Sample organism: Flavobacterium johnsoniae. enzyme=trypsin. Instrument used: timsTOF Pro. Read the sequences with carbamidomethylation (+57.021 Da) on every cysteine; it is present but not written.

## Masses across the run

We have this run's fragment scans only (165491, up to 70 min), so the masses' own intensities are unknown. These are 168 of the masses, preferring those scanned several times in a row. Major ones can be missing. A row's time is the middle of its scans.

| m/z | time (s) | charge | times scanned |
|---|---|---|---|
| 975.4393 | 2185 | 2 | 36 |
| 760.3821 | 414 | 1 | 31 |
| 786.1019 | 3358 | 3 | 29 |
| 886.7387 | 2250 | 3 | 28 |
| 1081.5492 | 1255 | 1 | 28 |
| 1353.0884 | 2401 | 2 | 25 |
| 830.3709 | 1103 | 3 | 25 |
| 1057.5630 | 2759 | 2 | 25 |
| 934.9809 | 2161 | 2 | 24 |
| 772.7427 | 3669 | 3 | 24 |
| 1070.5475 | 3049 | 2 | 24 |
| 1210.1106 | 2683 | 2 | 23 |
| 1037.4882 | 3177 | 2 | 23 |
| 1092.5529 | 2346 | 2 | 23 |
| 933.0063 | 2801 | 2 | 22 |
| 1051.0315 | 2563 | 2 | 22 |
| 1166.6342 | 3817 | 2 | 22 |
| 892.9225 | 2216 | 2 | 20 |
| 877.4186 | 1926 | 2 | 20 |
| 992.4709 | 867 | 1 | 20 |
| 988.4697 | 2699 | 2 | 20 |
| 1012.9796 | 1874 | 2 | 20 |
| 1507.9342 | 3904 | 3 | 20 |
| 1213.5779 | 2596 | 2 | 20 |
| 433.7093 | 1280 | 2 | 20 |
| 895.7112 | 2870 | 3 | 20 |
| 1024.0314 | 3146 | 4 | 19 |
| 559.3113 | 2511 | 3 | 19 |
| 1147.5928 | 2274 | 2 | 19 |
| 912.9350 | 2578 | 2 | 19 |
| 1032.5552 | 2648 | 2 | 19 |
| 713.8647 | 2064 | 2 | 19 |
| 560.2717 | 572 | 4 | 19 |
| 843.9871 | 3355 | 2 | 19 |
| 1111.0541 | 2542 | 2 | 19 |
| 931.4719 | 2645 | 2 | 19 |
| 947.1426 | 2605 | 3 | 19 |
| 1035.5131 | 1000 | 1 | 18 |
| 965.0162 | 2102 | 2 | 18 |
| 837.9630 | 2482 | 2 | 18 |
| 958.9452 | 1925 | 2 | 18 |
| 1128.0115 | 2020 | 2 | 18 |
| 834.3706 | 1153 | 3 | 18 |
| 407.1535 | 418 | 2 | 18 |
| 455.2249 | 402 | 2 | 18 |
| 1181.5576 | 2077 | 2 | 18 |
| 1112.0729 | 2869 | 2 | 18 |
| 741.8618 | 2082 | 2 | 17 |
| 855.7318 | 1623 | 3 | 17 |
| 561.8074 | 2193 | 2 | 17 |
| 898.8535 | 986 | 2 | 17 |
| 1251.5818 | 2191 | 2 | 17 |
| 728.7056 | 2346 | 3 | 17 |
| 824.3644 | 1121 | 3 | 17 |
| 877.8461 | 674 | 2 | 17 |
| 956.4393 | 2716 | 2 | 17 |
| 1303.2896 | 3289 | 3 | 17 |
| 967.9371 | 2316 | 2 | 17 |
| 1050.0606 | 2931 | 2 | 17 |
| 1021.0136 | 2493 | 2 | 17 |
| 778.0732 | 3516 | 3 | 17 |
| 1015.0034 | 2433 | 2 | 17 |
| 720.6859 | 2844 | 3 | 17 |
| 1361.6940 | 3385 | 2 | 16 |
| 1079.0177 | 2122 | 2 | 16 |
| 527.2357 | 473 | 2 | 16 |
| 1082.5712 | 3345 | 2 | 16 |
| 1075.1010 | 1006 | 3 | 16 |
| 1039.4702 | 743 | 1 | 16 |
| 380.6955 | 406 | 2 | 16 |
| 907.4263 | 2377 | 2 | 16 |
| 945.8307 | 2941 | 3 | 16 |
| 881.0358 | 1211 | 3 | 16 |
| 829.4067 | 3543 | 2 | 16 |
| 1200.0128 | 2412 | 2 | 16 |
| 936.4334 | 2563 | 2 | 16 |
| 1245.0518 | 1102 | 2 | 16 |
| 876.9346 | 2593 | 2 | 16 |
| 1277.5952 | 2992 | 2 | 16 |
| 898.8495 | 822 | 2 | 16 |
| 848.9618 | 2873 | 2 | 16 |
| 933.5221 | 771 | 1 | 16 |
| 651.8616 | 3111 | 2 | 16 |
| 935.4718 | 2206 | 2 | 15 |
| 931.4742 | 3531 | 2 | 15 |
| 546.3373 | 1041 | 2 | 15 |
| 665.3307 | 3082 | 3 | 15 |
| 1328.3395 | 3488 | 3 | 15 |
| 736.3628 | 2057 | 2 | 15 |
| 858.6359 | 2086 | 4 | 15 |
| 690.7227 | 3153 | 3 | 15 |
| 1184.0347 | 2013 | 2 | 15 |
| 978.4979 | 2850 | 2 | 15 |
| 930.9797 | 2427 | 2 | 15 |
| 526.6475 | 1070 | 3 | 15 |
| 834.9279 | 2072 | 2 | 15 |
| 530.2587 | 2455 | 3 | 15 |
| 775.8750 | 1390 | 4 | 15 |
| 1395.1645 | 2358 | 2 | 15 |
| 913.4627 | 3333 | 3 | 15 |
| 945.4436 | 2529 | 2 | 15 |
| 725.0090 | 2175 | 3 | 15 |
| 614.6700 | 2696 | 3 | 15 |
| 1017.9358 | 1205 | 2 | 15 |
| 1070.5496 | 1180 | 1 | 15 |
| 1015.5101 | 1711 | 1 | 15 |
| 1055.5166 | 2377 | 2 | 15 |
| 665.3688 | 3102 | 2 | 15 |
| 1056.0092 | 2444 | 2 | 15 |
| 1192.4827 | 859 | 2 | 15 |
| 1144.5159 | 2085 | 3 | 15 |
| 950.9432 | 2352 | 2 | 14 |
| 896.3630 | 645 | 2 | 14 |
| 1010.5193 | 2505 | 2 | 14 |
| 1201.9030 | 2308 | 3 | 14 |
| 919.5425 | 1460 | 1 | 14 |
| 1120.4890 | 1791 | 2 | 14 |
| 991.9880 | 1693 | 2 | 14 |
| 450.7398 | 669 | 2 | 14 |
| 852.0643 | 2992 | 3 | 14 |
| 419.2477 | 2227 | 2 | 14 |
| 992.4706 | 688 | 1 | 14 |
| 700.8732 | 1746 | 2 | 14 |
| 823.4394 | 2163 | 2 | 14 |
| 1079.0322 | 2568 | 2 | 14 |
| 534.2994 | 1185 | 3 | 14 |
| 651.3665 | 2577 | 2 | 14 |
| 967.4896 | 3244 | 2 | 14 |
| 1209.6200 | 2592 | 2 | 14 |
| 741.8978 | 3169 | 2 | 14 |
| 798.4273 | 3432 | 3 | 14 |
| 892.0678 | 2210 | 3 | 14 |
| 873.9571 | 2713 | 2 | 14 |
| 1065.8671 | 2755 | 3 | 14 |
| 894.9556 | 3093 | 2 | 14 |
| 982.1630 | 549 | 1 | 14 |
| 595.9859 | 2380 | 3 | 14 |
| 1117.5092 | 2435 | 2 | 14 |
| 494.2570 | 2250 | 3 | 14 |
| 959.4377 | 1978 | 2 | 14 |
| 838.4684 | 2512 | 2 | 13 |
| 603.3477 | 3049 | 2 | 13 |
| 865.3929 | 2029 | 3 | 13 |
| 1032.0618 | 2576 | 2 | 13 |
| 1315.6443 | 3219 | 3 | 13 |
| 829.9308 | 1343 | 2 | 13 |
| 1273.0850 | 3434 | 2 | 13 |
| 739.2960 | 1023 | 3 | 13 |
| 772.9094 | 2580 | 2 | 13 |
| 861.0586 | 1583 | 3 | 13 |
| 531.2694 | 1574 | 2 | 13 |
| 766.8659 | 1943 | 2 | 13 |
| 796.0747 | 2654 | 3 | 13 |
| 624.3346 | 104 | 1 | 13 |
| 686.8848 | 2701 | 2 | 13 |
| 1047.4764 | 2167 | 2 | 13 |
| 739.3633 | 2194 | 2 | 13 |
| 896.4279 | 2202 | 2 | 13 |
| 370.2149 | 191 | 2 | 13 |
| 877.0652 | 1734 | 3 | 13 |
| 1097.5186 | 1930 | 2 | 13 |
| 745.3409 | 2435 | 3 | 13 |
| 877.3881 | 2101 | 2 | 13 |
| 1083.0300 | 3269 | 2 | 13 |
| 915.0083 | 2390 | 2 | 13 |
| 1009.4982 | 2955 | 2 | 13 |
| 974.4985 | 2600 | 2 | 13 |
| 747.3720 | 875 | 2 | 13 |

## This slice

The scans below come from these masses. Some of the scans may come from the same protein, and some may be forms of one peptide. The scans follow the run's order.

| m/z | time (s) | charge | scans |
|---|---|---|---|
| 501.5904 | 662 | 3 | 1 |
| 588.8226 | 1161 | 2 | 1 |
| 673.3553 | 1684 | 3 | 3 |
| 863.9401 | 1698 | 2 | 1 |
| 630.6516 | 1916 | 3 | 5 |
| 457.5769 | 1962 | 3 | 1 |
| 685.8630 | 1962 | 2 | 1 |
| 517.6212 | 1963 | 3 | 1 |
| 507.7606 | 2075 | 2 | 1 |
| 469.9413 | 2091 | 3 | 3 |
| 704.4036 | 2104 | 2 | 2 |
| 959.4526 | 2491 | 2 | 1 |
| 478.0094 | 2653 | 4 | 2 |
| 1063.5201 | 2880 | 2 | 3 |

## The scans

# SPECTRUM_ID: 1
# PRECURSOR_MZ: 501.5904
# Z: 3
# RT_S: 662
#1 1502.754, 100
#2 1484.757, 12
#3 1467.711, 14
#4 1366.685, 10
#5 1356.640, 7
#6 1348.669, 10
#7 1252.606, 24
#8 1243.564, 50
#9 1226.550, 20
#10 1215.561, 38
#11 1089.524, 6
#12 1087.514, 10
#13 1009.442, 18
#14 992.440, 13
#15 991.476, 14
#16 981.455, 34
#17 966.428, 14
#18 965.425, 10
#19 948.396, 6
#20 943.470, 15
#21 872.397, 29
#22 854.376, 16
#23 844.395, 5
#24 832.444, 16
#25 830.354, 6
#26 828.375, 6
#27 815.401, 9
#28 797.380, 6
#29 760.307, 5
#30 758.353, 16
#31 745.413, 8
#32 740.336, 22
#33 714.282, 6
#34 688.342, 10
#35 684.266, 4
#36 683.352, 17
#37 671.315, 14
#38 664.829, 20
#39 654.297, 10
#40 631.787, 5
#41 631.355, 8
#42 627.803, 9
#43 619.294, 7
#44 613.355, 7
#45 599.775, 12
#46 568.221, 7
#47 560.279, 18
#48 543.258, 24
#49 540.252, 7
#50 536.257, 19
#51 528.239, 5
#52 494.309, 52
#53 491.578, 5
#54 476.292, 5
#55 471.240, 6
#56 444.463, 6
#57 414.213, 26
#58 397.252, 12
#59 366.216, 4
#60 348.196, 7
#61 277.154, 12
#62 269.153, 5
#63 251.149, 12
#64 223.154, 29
Top candidate: HLYEQSNHPHIK (prob. 99%)
Source protein: Nucleoid-associated protein (SAMN05444388_102499, A0A1M5JEX9)
Identified fragments: 223.154 -> a_2, 251.149 -> b_2, 277.154 -> internal-LY, 397.252 -> y_3, 414.213 -> b_3, 494.309 -> y_4, 543.258 -> b_4, 631.355 -> y_5, 654.297 -> b_5-NH3, 671.315 -> b_5, 683.352 -> y_11++, 740.336 -> b_6-H2O, 745.413 -> y_6, 758.353 -> b_6, 815.401 -> y_7-NH3, 832.444 -> y_7, 844.395 -> a_7, 854.376 -> b_7-H2O, 872.397 -> b_7, 943.470 -> y_8-NH3, 981.455 -> a_8, 992.440 -> b_8-NH3, 1009.442 -> b_8, 1089.524 -> y_9, 1215.561 -> a_10, 1226.550 -> b_10-NH3, 1243.564 -> b_10, 1252.606 -> y_10, 1348.669 -> y_11-NH3, 1356.640 -> b_11, 1502.754 -> parent

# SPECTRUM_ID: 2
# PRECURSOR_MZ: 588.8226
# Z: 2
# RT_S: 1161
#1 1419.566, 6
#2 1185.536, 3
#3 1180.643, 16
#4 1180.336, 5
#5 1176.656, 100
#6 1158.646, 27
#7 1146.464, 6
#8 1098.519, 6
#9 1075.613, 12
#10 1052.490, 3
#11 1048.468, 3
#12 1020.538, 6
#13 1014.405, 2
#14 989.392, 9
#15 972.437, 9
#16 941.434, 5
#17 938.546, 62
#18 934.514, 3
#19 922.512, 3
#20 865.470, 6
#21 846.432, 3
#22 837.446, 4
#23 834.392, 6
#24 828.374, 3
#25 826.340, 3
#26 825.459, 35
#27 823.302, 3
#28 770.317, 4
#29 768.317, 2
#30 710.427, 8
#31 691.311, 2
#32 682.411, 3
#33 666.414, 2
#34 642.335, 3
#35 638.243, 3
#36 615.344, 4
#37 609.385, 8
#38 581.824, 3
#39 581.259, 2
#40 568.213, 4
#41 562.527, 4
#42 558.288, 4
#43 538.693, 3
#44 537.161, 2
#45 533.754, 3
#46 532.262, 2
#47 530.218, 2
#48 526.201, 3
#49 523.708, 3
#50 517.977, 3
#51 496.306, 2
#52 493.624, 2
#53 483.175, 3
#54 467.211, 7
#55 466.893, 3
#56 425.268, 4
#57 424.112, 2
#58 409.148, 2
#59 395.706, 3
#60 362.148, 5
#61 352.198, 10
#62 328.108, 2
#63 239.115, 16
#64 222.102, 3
Top candidate: THIDTLAIHR (prob. 90%)
Source protein: Nucleoid-associated protein (SAMN05444388_102499, A0A1M5JEX9)
Identified fragments: 239.115 -> b_2, 352.198 -> b_3, 425.268 -> y_3, 496.306 -> y_4, 609.385 -> y_5, 710.427 -> y_6, 825.459 -> y_7, 865.470 -> b_8, 938.546 -> y_8, 1075.613 -> y_9, 1176.656 -> parent

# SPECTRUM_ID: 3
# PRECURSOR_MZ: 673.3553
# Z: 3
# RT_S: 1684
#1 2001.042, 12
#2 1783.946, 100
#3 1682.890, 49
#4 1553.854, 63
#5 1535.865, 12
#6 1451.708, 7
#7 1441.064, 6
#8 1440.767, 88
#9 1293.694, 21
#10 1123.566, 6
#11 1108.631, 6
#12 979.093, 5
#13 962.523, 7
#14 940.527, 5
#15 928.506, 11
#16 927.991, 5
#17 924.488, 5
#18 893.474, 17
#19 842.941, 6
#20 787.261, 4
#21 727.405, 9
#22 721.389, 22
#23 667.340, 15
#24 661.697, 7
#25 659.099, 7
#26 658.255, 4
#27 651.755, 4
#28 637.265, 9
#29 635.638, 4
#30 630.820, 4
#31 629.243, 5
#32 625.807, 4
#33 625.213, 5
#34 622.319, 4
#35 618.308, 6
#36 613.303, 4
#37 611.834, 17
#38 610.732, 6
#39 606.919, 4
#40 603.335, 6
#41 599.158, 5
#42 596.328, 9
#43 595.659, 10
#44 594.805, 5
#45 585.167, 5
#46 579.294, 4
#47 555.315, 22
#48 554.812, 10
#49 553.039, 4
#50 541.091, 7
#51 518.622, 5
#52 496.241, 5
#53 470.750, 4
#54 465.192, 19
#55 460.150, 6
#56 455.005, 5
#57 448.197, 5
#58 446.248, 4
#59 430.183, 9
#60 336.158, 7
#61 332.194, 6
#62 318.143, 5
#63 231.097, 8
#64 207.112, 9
Top candidate: YATEIFANPANVHEVSKK (prob. 99%)
Source protein: Nucleoid-associated protein (SAMN05444388_102499, A0A1M5JEX9)
Identified fragments: 207.112 -> a_2, 231.097 -> internal-TE, 318.143 -> b_3-H2O, 336.158 -> b_3, 554.812 -> y_10++, 611.834 -> y_11++, 667.340 -> parent-H2O+++, 727.405 -> y_6, 927.991 -> y_17++, 940.527 -> y_8, 1108.631 -> y_10, 1293.694 -> y_12, 1440.767 -> y_13, 1535.865 -> y_14-H2O, 1553.854 -> y_14, 1682.890 -> y_15, 1783.946 -> y_16

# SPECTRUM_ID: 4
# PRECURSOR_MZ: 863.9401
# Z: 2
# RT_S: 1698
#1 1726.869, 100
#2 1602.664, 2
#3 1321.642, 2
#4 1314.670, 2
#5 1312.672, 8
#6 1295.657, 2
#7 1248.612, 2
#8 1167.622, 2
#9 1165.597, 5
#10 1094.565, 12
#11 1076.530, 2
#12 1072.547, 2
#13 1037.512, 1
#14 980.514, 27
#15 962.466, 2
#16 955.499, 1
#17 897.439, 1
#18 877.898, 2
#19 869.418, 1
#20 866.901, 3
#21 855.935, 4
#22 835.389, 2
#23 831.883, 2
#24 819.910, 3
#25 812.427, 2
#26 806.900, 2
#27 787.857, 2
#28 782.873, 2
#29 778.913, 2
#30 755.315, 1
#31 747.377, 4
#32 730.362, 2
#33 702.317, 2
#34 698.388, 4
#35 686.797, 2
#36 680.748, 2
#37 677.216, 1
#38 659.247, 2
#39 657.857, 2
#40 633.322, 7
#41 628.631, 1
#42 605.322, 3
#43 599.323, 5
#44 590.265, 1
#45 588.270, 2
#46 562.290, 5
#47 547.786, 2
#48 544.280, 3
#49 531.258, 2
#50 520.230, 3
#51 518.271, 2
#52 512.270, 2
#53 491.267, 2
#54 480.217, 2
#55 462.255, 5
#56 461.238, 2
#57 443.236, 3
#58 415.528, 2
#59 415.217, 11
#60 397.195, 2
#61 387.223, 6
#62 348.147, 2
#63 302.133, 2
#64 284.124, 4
Top candidate: ATEIFANPANVHEVSK (prob. 99%)
Source protein: Nucleoid-associated protein (SAMN05444388_102499, A0A1M5JEX9)
Identified fragments: 284.124 -> b_3-H2O, 302.133 -> b_3, 387.223 -> a_4, 415.217 -> b_4, 461.238 -> internal-EIFA, 462.255 -> y_4, 544.280 -> b_5-H2O, 547.786 -> y_10++, 562.290 -> b_5, 599.323 -> y_5, 633.322 -> b_6, 698.388 -> y_6, 747.377 -> b_7, 812.427 -> y_7, 819.910 -> y_15-NH3++, 897.439 -> b_9-H2O, 980.514 -> y_9, 1076.530 -> y_10-H2O, 1094.565 -> y_10, 1165.597 -> y_11, 1248.612 -> b_12-NH3, 1295.657 -> y_12-NH3, 1312.672 -> y_12

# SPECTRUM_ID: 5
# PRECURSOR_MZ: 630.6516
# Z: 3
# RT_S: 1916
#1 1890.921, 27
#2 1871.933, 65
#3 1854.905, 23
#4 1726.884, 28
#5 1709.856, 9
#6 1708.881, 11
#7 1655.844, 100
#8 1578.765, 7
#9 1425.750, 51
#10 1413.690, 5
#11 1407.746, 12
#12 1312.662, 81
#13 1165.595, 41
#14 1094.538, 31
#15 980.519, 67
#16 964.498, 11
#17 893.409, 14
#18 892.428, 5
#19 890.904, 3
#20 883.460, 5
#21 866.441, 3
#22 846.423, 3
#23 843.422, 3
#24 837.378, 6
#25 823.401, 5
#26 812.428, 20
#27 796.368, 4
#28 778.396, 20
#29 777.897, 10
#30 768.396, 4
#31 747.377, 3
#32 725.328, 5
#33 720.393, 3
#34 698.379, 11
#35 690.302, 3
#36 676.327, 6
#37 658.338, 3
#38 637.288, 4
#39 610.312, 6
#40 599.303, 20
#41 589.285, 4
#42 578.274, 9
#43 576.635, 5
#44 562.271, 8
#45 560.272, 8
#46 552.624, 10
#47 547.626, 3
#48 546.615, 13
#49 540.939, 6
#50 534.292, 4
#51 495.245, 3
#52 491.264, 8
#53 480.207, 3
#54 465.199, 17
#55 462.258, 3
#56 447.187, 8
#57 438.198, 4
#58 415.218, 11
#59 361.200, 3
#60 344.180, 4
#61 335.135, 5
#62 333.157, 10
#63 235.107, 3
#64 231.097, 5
Relative to scan 3, this peptide measures about 128.11 Da lighter. Shifted by that mass: that scan's y_6 to 599.303 (y_5 here), y_8 to 812.428 (y_7 here), y_10 to 980.519 (y_9 here), y_12 to 1165.595 (y_11 here), y_13 to 1312.662 (y_12 here).
Top candidate: YATEIFANPANVHEVSK (prob. 99%)
Source protein: Nucleoid-associated protein (SAMN05444388_102499, A0A1M5JEX9)
Identified fragments: 231.097 -> internal-TE, 235.107 -> b_2, 333.157 -> internal-FAN, 344.180 -> internal-TEI, 415.218 -> internal-ATEI, 447.187 -> b_4-H2O, 462.258 -> y_4, 465.199 -> b_4, 560.272 -> b_5-H2O, 578.274 -> b_5, 599.303 -> y_5, 698.379 -> y_6, 777.897 -> y_14++, 812.428 -> y_7, 866.441 -> y_8-NH3, 883.460 -> y_8, 892.428 -> b_8-H2O, 893.409 -> b_8-NH3, 980.519 -> y_9, 1094.538 -> y_10, 1165.595 -> y_11, 1312.662 -> y_12, 1407.746 -> y_13-H2O, 1425.750 -> y_13, 1655.844 -> y_15, 1708.881 -> y_16-H2O, 1709.856 -> y_16-NH3, 1726.884 -> y_16

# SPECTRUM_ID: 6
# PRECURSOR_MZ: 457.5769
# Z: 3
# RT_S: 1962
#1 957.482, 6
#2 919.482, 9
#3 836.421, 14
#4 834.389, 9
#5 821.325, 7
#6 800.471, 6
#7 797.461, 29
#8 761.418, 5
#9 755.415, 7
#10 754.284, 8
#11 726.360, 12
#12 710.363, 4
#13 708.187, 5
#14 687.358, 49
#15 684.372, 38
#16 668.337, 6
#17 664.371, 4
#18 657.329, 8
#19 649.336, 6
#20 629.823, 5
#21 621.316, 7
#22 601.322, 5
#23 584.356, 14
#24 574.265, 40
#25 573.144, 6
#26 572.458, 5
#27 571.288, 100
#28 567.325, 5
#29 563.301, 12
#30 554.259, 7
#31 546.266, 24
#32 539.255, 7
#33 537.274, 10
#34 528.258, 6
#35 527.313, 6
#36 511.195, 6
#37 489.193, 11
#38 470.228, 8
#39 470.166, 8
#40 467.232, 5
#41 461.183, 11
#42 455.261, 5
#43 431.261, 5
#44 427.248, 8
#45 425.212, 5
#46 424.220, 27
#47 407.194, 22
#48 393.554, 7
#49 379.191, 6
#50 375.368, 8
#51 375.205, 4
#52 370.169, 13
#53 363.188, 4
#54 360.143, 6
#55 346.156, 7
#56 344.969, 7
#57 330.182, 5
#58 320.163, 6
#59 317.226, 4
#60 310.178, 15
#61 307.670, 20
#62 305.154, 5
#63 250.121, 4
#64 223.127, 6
Top candidate: LDKGCLIFNYK (prob. 99%)
Source protein: Nucleoid-associated protein (SAMN05444388_102499, A0A1M5JEX9)
Identified fragments: 310.178 -> y_2, 346.156 -> internal-KGC, 375.205 -> internal-IFN, 407.194 -> y_3-NH3, 424.220 -> y_3, 461.183 -> internal-DKGC, 554.259 -> y_4-NH3, 563.301 -> y_9-NH3++, 571.288 -> y_4, 574.265 -> b_5, 684.372 -> y_5, 687.358 -> b_6, 797.461 -> y_6, 957.482 -> y_7

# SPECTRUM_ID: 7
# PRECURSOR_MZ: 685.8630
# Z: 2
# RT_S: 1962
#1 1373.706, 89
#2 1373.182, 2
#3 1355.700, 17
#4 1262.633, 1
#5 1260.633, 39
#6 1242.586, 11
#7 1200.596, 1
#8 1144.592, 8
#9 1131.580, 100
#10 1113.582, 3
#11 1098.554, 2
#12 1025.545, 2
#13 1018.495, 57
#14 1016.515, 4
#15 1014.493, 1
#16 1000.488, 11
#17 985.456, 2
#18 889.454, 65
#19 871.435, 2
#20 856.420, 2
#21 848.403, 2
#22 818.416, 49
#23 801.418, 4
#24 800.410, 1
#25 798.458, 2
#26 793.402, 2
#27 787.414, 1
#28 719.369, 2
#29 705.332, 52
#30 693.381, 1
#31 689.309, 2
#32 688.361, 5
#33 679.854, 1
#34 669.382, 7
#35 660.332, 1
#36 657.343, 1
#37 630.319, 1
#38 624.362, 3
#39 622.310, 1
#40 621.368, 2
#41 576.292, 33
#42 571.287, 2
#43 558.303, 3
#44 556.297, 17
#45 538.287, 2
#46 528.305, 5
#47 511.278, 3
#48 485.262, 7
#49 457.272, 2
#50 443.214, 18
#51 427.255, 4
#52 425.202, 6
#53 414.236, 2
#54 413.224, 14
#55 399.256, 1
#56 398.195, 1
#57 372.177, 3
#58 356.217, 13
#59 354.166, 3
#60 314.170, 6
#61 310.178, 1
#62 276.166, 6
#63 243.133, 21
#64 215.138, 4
Top candidate: LDKGCLIFNYK (prob. 90%)
Source protein: Nucleoid-associated protein (SAMN05444388_102499, A0A1M5JEX9)
Identified fragments: 310.178 -> y_2, 414.236 -> b_4, 571.287 -> y_4, 1014.493 -> y_8

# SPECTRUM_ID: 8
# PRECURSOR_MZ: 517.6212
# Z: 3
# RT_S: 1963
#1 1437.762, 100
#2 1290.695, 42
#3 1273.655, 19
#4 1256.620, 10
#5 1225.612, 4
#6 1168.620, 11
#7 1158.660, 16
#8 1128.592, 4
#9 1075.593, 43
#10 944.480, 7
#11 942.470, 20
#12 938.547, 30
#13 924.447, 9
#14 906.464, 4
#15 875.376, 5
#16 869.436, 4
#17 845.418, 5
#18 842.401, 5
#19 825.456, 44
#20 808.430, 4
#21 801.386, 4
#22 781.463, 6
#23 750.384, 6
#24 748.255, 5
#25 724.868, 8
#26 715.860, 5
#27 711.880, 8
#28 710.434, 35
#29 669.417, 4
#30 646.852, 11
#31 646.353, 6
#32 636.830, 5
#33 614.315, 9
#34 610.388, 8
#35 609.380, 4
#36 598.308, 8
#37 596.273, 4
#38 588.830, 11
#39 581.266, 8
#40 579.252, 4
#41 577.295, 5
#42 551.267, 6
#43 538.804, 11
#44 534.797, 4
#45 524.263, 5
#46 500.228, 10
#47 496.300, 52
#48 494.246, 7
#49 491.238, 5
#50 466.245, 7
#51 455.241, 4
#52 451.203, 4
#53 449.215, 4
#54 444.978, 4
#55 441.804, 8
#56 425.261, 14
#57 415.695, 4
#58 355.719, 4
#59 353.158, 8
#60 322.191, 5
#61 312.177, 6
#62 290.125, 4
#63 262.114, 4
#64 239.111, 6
Compared with scan 2, this peptide measures about 374.21 Da heavier. Recurring here: scan 2's y_3, y_4, y_5, y_6, y_7, y_8 and y_9.
Top candidate: LFNTHIDTLAIHR (prob. 99%)
Source protein: Nucleoid-associated protein (SAMN05444388_102499, A0A1M5JEX9)
Identified fragments: 312.177 -> y_2, 353.158 -> internal-NTH, 355.719 -> y_6++, 425.261 -> y_3, 466.245 -> internal-NTHI, 496.300 -> y_4, 500.228 -> internal-FNTH, 588.830 -> y_10++, 596.273 -> b_5-NH3, 609.380 -> y_5, 710.434 -> y_6, 808.430 -> y_7-NH3, 825.456 -> y_7, 924.447 -> b_8-H2O, 938.547 -> y_8, 942.470 -> b_8, 1075.593 -> y_9, 1158.660 -> y_10-H2O, 1273.655 -> y_11-NH3, 1290.695 -> y_11, 1437.762 -> y_12

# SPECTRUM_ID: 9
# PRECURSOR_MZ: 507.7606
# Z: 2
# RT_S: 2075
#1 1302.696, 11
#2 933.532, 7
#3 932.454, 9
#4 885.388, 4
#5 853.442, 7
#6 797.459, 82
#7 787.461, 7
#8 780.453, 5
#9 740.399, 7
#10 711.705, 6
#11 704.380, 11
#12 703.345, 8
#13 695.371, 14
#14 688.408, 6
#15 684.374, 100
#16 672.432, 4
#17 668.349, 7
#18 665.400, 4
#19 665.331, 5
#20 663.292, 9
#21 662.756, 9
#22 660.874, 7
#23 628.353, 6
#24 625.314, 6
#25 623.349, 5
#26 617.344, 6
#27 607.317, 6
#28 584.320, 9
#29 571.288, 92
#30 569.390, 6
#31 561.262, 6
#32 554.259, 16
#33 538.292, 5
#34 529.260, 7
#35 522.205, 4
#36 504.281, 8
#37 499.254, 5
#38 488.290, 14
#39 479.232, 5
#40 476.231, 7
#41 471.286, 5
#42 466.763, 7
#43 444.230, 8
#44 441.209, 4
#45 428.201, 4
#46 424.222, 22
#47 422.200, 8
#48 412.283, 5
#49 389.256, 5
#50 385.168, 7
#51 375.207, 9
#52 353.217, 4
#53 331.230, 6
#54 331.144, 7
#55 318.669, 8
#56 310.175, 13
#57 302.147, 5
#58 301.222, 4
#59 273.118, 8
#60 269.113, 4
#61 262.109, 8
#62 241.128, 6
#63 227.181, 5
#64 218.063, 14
Relative to scan 6, the neutral mass is about 356.20 Da lighter. Recurring here: that scan's y_2, y_3, y_4, y_5 and y_6. Moved by the same mass: that scan's b_5 to 218.063 (b_2 here).
Top candidate: GCLIFNYK (prob. 99%)
Source protein: Nucleoid-associated protein (SAMN05444388_102499, A0A1M5JEX9)
Identified fragments: 218.063 -> b_2, 310.175 -> y_2, 331.144 -> b_3, 375.207 -> internal-IFN, 424.222 -> y_3, 444.230 -> b_4, 488.290 -> internal-LIFN, 499.254 -> parent-NH3++, 554.259 -> y_4-NH3, 571.288 -> y_4, 684.374 -> y_5, 797.459 -> y_6

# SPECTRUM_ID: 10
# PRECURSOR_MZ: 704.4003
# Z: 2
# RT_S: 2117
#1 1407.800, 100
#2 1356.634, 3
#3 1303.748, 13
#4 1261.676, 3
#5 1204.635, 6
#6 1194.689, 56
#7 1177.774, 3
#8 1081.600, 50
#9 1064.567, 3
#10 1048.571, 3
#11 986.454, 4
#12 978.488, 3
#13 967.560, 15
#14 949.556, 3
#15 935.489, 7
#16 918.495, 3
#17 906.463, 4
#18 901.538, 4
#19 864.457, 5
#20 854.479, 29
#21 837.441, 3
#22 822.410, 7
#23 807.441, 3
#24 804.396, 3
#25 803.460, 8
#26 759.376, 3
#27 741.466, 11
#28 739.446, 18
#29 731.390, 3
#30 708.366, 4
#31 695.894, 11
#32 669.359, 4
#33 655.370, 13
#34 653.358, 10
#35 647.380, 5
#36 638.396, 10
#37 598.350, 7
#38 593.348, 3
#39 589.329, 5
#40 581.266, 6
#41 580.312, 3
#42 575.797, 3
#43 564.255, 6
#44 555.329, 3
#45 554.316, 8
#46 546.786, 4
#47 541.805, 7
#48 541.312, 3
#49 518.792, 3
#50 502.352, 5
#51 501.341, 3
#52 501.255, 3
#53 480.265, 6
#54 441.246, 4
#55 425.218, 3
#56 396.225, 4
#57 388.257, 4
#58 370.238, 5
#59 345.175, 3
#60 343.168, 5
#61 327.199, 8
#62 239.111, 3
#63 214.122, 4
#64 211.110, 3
Top candidate: NVINLDTHIQIK (prob. 99%)
Source protein: Nucleoid-associated protein (SAMN05444388_102499, A0A1M5JEX9)
Identified fragments: 214.122 -> b_2, 327.199 -> b_3, 388.257 -> y_3, 441.246 -> b_4, 501.341 -> y_4, 541.312 -> y_9++, 589.329 -> y_10-NH3++, 638.396 -> y_5, 647.380 -> y_11++, 669.359 -> b_6, 695.894 -> parent-NH3++, 739.446 -> y_6, 837.441 -> y_7-NH3, 854.479 -> y_7, 949.556 -> y_8-H2O, 967.560 -> y_8, 1064.567 -> y_9-NH3, 1081.600 -> y_9, 1194.689 -> y_10, 1261.676 -> b_11, 1407.800 -> parent

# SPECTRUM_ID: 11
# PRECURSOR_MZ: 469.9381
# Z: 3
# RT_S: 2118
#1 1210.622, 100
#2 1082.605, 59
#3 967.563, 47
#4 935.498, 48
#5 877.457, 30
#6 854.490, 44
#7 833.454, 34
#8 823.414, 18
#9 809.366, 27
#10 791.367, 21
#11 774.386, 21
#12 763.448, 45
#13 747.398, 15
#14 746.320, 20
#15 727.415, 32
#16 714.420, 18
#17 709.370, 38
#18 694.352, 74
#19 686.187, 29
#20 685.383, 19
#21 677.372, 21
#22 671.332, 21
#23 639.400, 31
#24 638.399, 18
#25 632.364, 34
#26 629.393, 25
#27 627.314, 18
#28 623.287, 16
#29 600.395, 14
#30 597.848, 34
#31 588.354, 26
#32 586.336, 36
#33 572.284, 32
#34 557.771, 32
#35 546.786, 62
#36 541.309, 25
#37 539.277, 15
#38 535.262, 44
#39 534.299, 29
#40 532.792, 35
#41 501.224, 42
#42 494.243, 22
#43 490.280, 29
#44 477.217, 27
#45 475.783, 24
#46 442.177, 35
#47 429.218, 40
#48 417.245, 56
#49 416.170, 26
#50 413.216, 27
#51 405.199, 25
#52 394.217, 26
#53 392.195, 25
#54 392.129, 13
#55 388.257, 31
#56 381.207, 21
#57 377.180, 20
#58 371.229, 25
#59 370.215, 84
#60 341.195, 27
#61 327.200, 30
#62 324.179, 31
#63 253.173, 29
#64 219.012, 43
The same neutral mass as scan 10, at another charge and at about the same time. Shared peaks include that scan's b_3, y_3, y_5, y_7, y_8 and y_9++.
Top candidate: NVINLDTHIQIK (prob. 90%)
Source protein: Nucleoid-associated protein (SAMN05444388_102499, A0A1M5JEX9)
Identified fragments: 327.200 -> b_3, 371.229 -> y_3-NH3, 388.257 -> y_3, 532.792 -> y_9-NH3++, 541.309 -> y_9++, 597.848 -> y_10++, 638.399 -> y_5, 854.490 -> y_7, 967.563 -> y_8

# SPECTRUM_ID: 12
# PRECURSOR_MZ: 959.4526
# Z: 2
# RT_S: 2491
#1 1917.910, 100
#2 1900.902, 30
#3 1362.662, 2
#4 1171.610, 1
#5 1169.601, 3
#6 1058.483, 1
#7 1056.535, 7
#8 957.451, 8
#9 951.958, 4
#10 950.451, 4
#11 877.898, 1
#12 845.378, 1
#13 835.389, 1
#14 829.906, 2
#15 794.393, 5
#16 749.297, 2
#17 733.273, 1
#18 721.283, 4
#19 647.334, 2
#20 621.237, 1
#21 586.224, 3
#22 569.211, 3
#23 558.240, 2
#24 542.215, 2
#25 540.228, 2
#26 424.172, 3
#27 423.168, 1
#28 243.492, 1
Top candidate: QMYYYLVYFNKEEK (prob. 99%)
Source protein: Nucleoid-associated protein (SAMN05444388_102499, A0A1M5JEX9)
Identified fragments: 423.168 -> b_3, 558.240 -> a_4, 569.211 -> b_4-NH3, 586.224 -> b_4, 621.237 -> internal-MYYY, 647.334 -> y_5, 749.297 -> b_5, 794.393 -> y_6, 829.906 -> y_12++, 877.898 -> b_13-NH3++, 950.451 -> parent-H2O++, 957.451 -> y_7, 1056.535 -> y_8, 1169.601 -> y_9, 1917.910 -> parent

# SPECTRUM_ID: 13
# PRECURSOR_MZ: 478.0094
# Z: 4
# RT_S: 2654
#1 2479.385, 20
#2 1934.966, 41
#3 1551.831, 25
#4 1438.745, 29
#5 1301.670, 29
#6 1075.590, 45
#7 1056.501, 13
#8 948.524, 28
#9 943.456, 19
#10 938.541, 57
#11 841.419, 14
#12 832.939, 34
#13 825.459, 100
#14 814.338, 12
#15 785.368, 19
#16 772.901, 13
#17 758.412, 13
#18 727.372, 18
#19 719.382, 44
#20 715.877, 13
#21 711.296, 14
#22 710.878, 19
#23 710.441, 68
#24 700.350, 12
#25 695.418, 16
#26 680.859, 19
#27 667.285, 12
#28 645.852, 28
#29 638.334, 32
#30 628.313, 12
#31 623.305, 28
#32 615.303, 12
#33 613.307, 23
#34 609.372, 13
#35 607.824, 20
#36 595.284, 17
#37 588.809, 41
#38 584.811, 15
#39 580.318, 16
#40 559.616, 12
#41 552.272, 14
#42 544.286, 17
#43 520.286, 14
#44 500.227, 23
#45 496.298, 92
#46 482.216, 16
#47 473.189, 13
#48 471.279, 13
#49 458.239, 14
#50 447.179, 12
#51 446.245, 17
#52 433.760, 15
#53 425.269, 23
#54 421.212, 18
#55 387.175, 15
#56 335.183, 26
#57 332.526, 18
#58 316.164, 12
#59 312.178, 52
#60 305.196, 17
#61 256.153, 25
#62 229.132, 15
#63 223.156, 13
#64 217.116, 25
Relative to scan 8, the neutral mass is about 358.17 Da heavier. Shared peaks include scan 8's y_2, y_3, y_4, y_5, y_6, y_7, y_8 and y_9.
Top candidate: MINLFNTHIDTLAIHR (prob. 99%)
Source protein: Nucleoid-associated protein (SAMN05444388_102499, A0A1M5JEX9)
Identified fragments: 305.196 -> y_5++, 312.178 -> y_2, 425.269 -> y_3, 496.298 -> y_4, 500.227 -> internal-FNTH, 580.318 -> y_10-NH3++, 609.372 -> y_5, 645.852 -> y_11++, 710.441 -> y_6, 710.878 -> y_12-NH3++, 719.382 -> y_12++, 825.459 -> y_7, 832.939 -> y_14++, 938.541 -> y_8, 1075.590 -> y_9

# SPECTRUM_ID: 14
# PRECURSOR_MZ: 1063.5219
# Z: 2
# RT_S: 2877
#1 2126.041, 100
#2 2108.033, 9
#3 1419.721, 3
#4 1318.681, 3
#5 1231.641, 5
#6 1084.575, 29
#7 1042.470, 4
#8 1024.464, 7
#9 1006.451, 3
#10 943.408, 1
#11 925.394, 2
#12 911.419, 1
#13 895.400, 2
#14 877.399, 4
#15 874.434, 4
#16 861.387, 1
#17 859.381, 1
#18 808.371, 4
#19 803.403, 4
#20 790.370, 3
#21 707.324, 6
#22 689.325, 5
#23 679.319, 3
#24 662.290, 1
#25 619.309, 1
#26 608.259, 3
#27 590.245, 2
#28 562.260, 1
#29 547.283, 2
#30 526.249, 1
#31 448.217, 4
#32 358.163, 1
Top candidate: YSIEDVTSFPIANAAVSDAR (prob. 90%)
Source protein: Nucleoid-associated protein (SAMN05444388_102499, A0A1M5JEX9)
Identified fragments: 358.163 -> internal-IED, 448.217 -> y_4, 547.283 -> y_5, 590.245 -> b_5-H2O, 608.259 -> b_5, 707.324 -> b_6, 790.370 -> b_7-H2O, 803.403 -> y_8, 808.371 -> b_7, 874.434 -> y_9, 877.399 -> b_8-H2O, 895.400 -> b_8, 1024.464 -> b_9-H2O, 1042.470 -> b_9, 1084.575 -> y_11, 1231.641 -> y_12, 1318.681 -> y_13, 1419.721 -> y_14, 2126.041 -> parent

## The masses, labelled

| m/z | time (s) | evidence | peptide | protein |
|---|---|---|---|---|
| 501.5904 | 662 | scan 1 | HLYEQSNHPHIK | Nucleoid-associated protein (A0A1M5JEX9) |
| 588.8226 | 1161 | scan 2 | THIDTLAIHR | Nucleoid-associated protein (A0A1M5JEX9) |
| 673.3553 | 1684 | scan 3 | YATEIFANPANVHEVSKK | Nucleoid-associated protein (A0A1M5JEX9) |
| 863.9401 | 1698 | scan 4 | ATEIFANPANVHEVSK | Nucleoid-associated protein (A0A1M5JEX9) |
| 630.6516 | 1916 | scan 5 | YATEIFANPANVHEVSK | Nucleoid-associated protein (A0A1M5JEX9) |
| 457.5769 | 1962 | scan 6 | LDKGCLIFNYK | Nucleoid-associated protein (A0A1M5JEX9) |
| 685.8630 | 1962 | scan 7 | LDKGCLIFNYK | Nucleoid-associated protein (A0A1M5JEX9) |
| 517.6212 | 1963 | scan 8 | LFNTHIDTLAIHR | Nucleoid-associated protein (A0A1M5JEX9) |
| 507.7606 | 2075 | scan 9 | GCLIFNYK | Nucleoid-associated protein (A0A1M5JEX9) |
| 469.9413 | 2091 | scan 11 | NVINLDTHIQIK | Nucleoid-associated protein (A0A1M5JEX9) |
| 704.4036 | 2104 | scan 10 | NVINLDTHIQIK | Nucleoid-associated protein (A0A1M5JEX9) |
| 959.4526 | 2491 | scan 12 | QMYYYLVYFNKEEK | Nucleoid-associated protein (A0A1M5JEX9) |
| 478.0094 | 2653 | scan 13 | MINLFNTHIDTLAIHR | Nucleoid-associated protein (A0A1M5JEX9) |
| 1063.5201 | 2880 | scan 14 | YSIEDVTSFPIANAAVSDAR | Nucleoid-associated protein (A0A1M5JEX9) |

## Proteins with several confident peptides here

- Scans 1, 2, 3, 4, 5, 6, 7, 8, 9, 10, 11, 12, 13 and 14: 12 peptides of Nucleoid-associated protein (SAMN05444388_102499, A0A1M5JEX9). These scans cover residues 1-16, 75-92, 96-107, 163-173, 281-300, 305-316 and 338-351 of its 352 residues.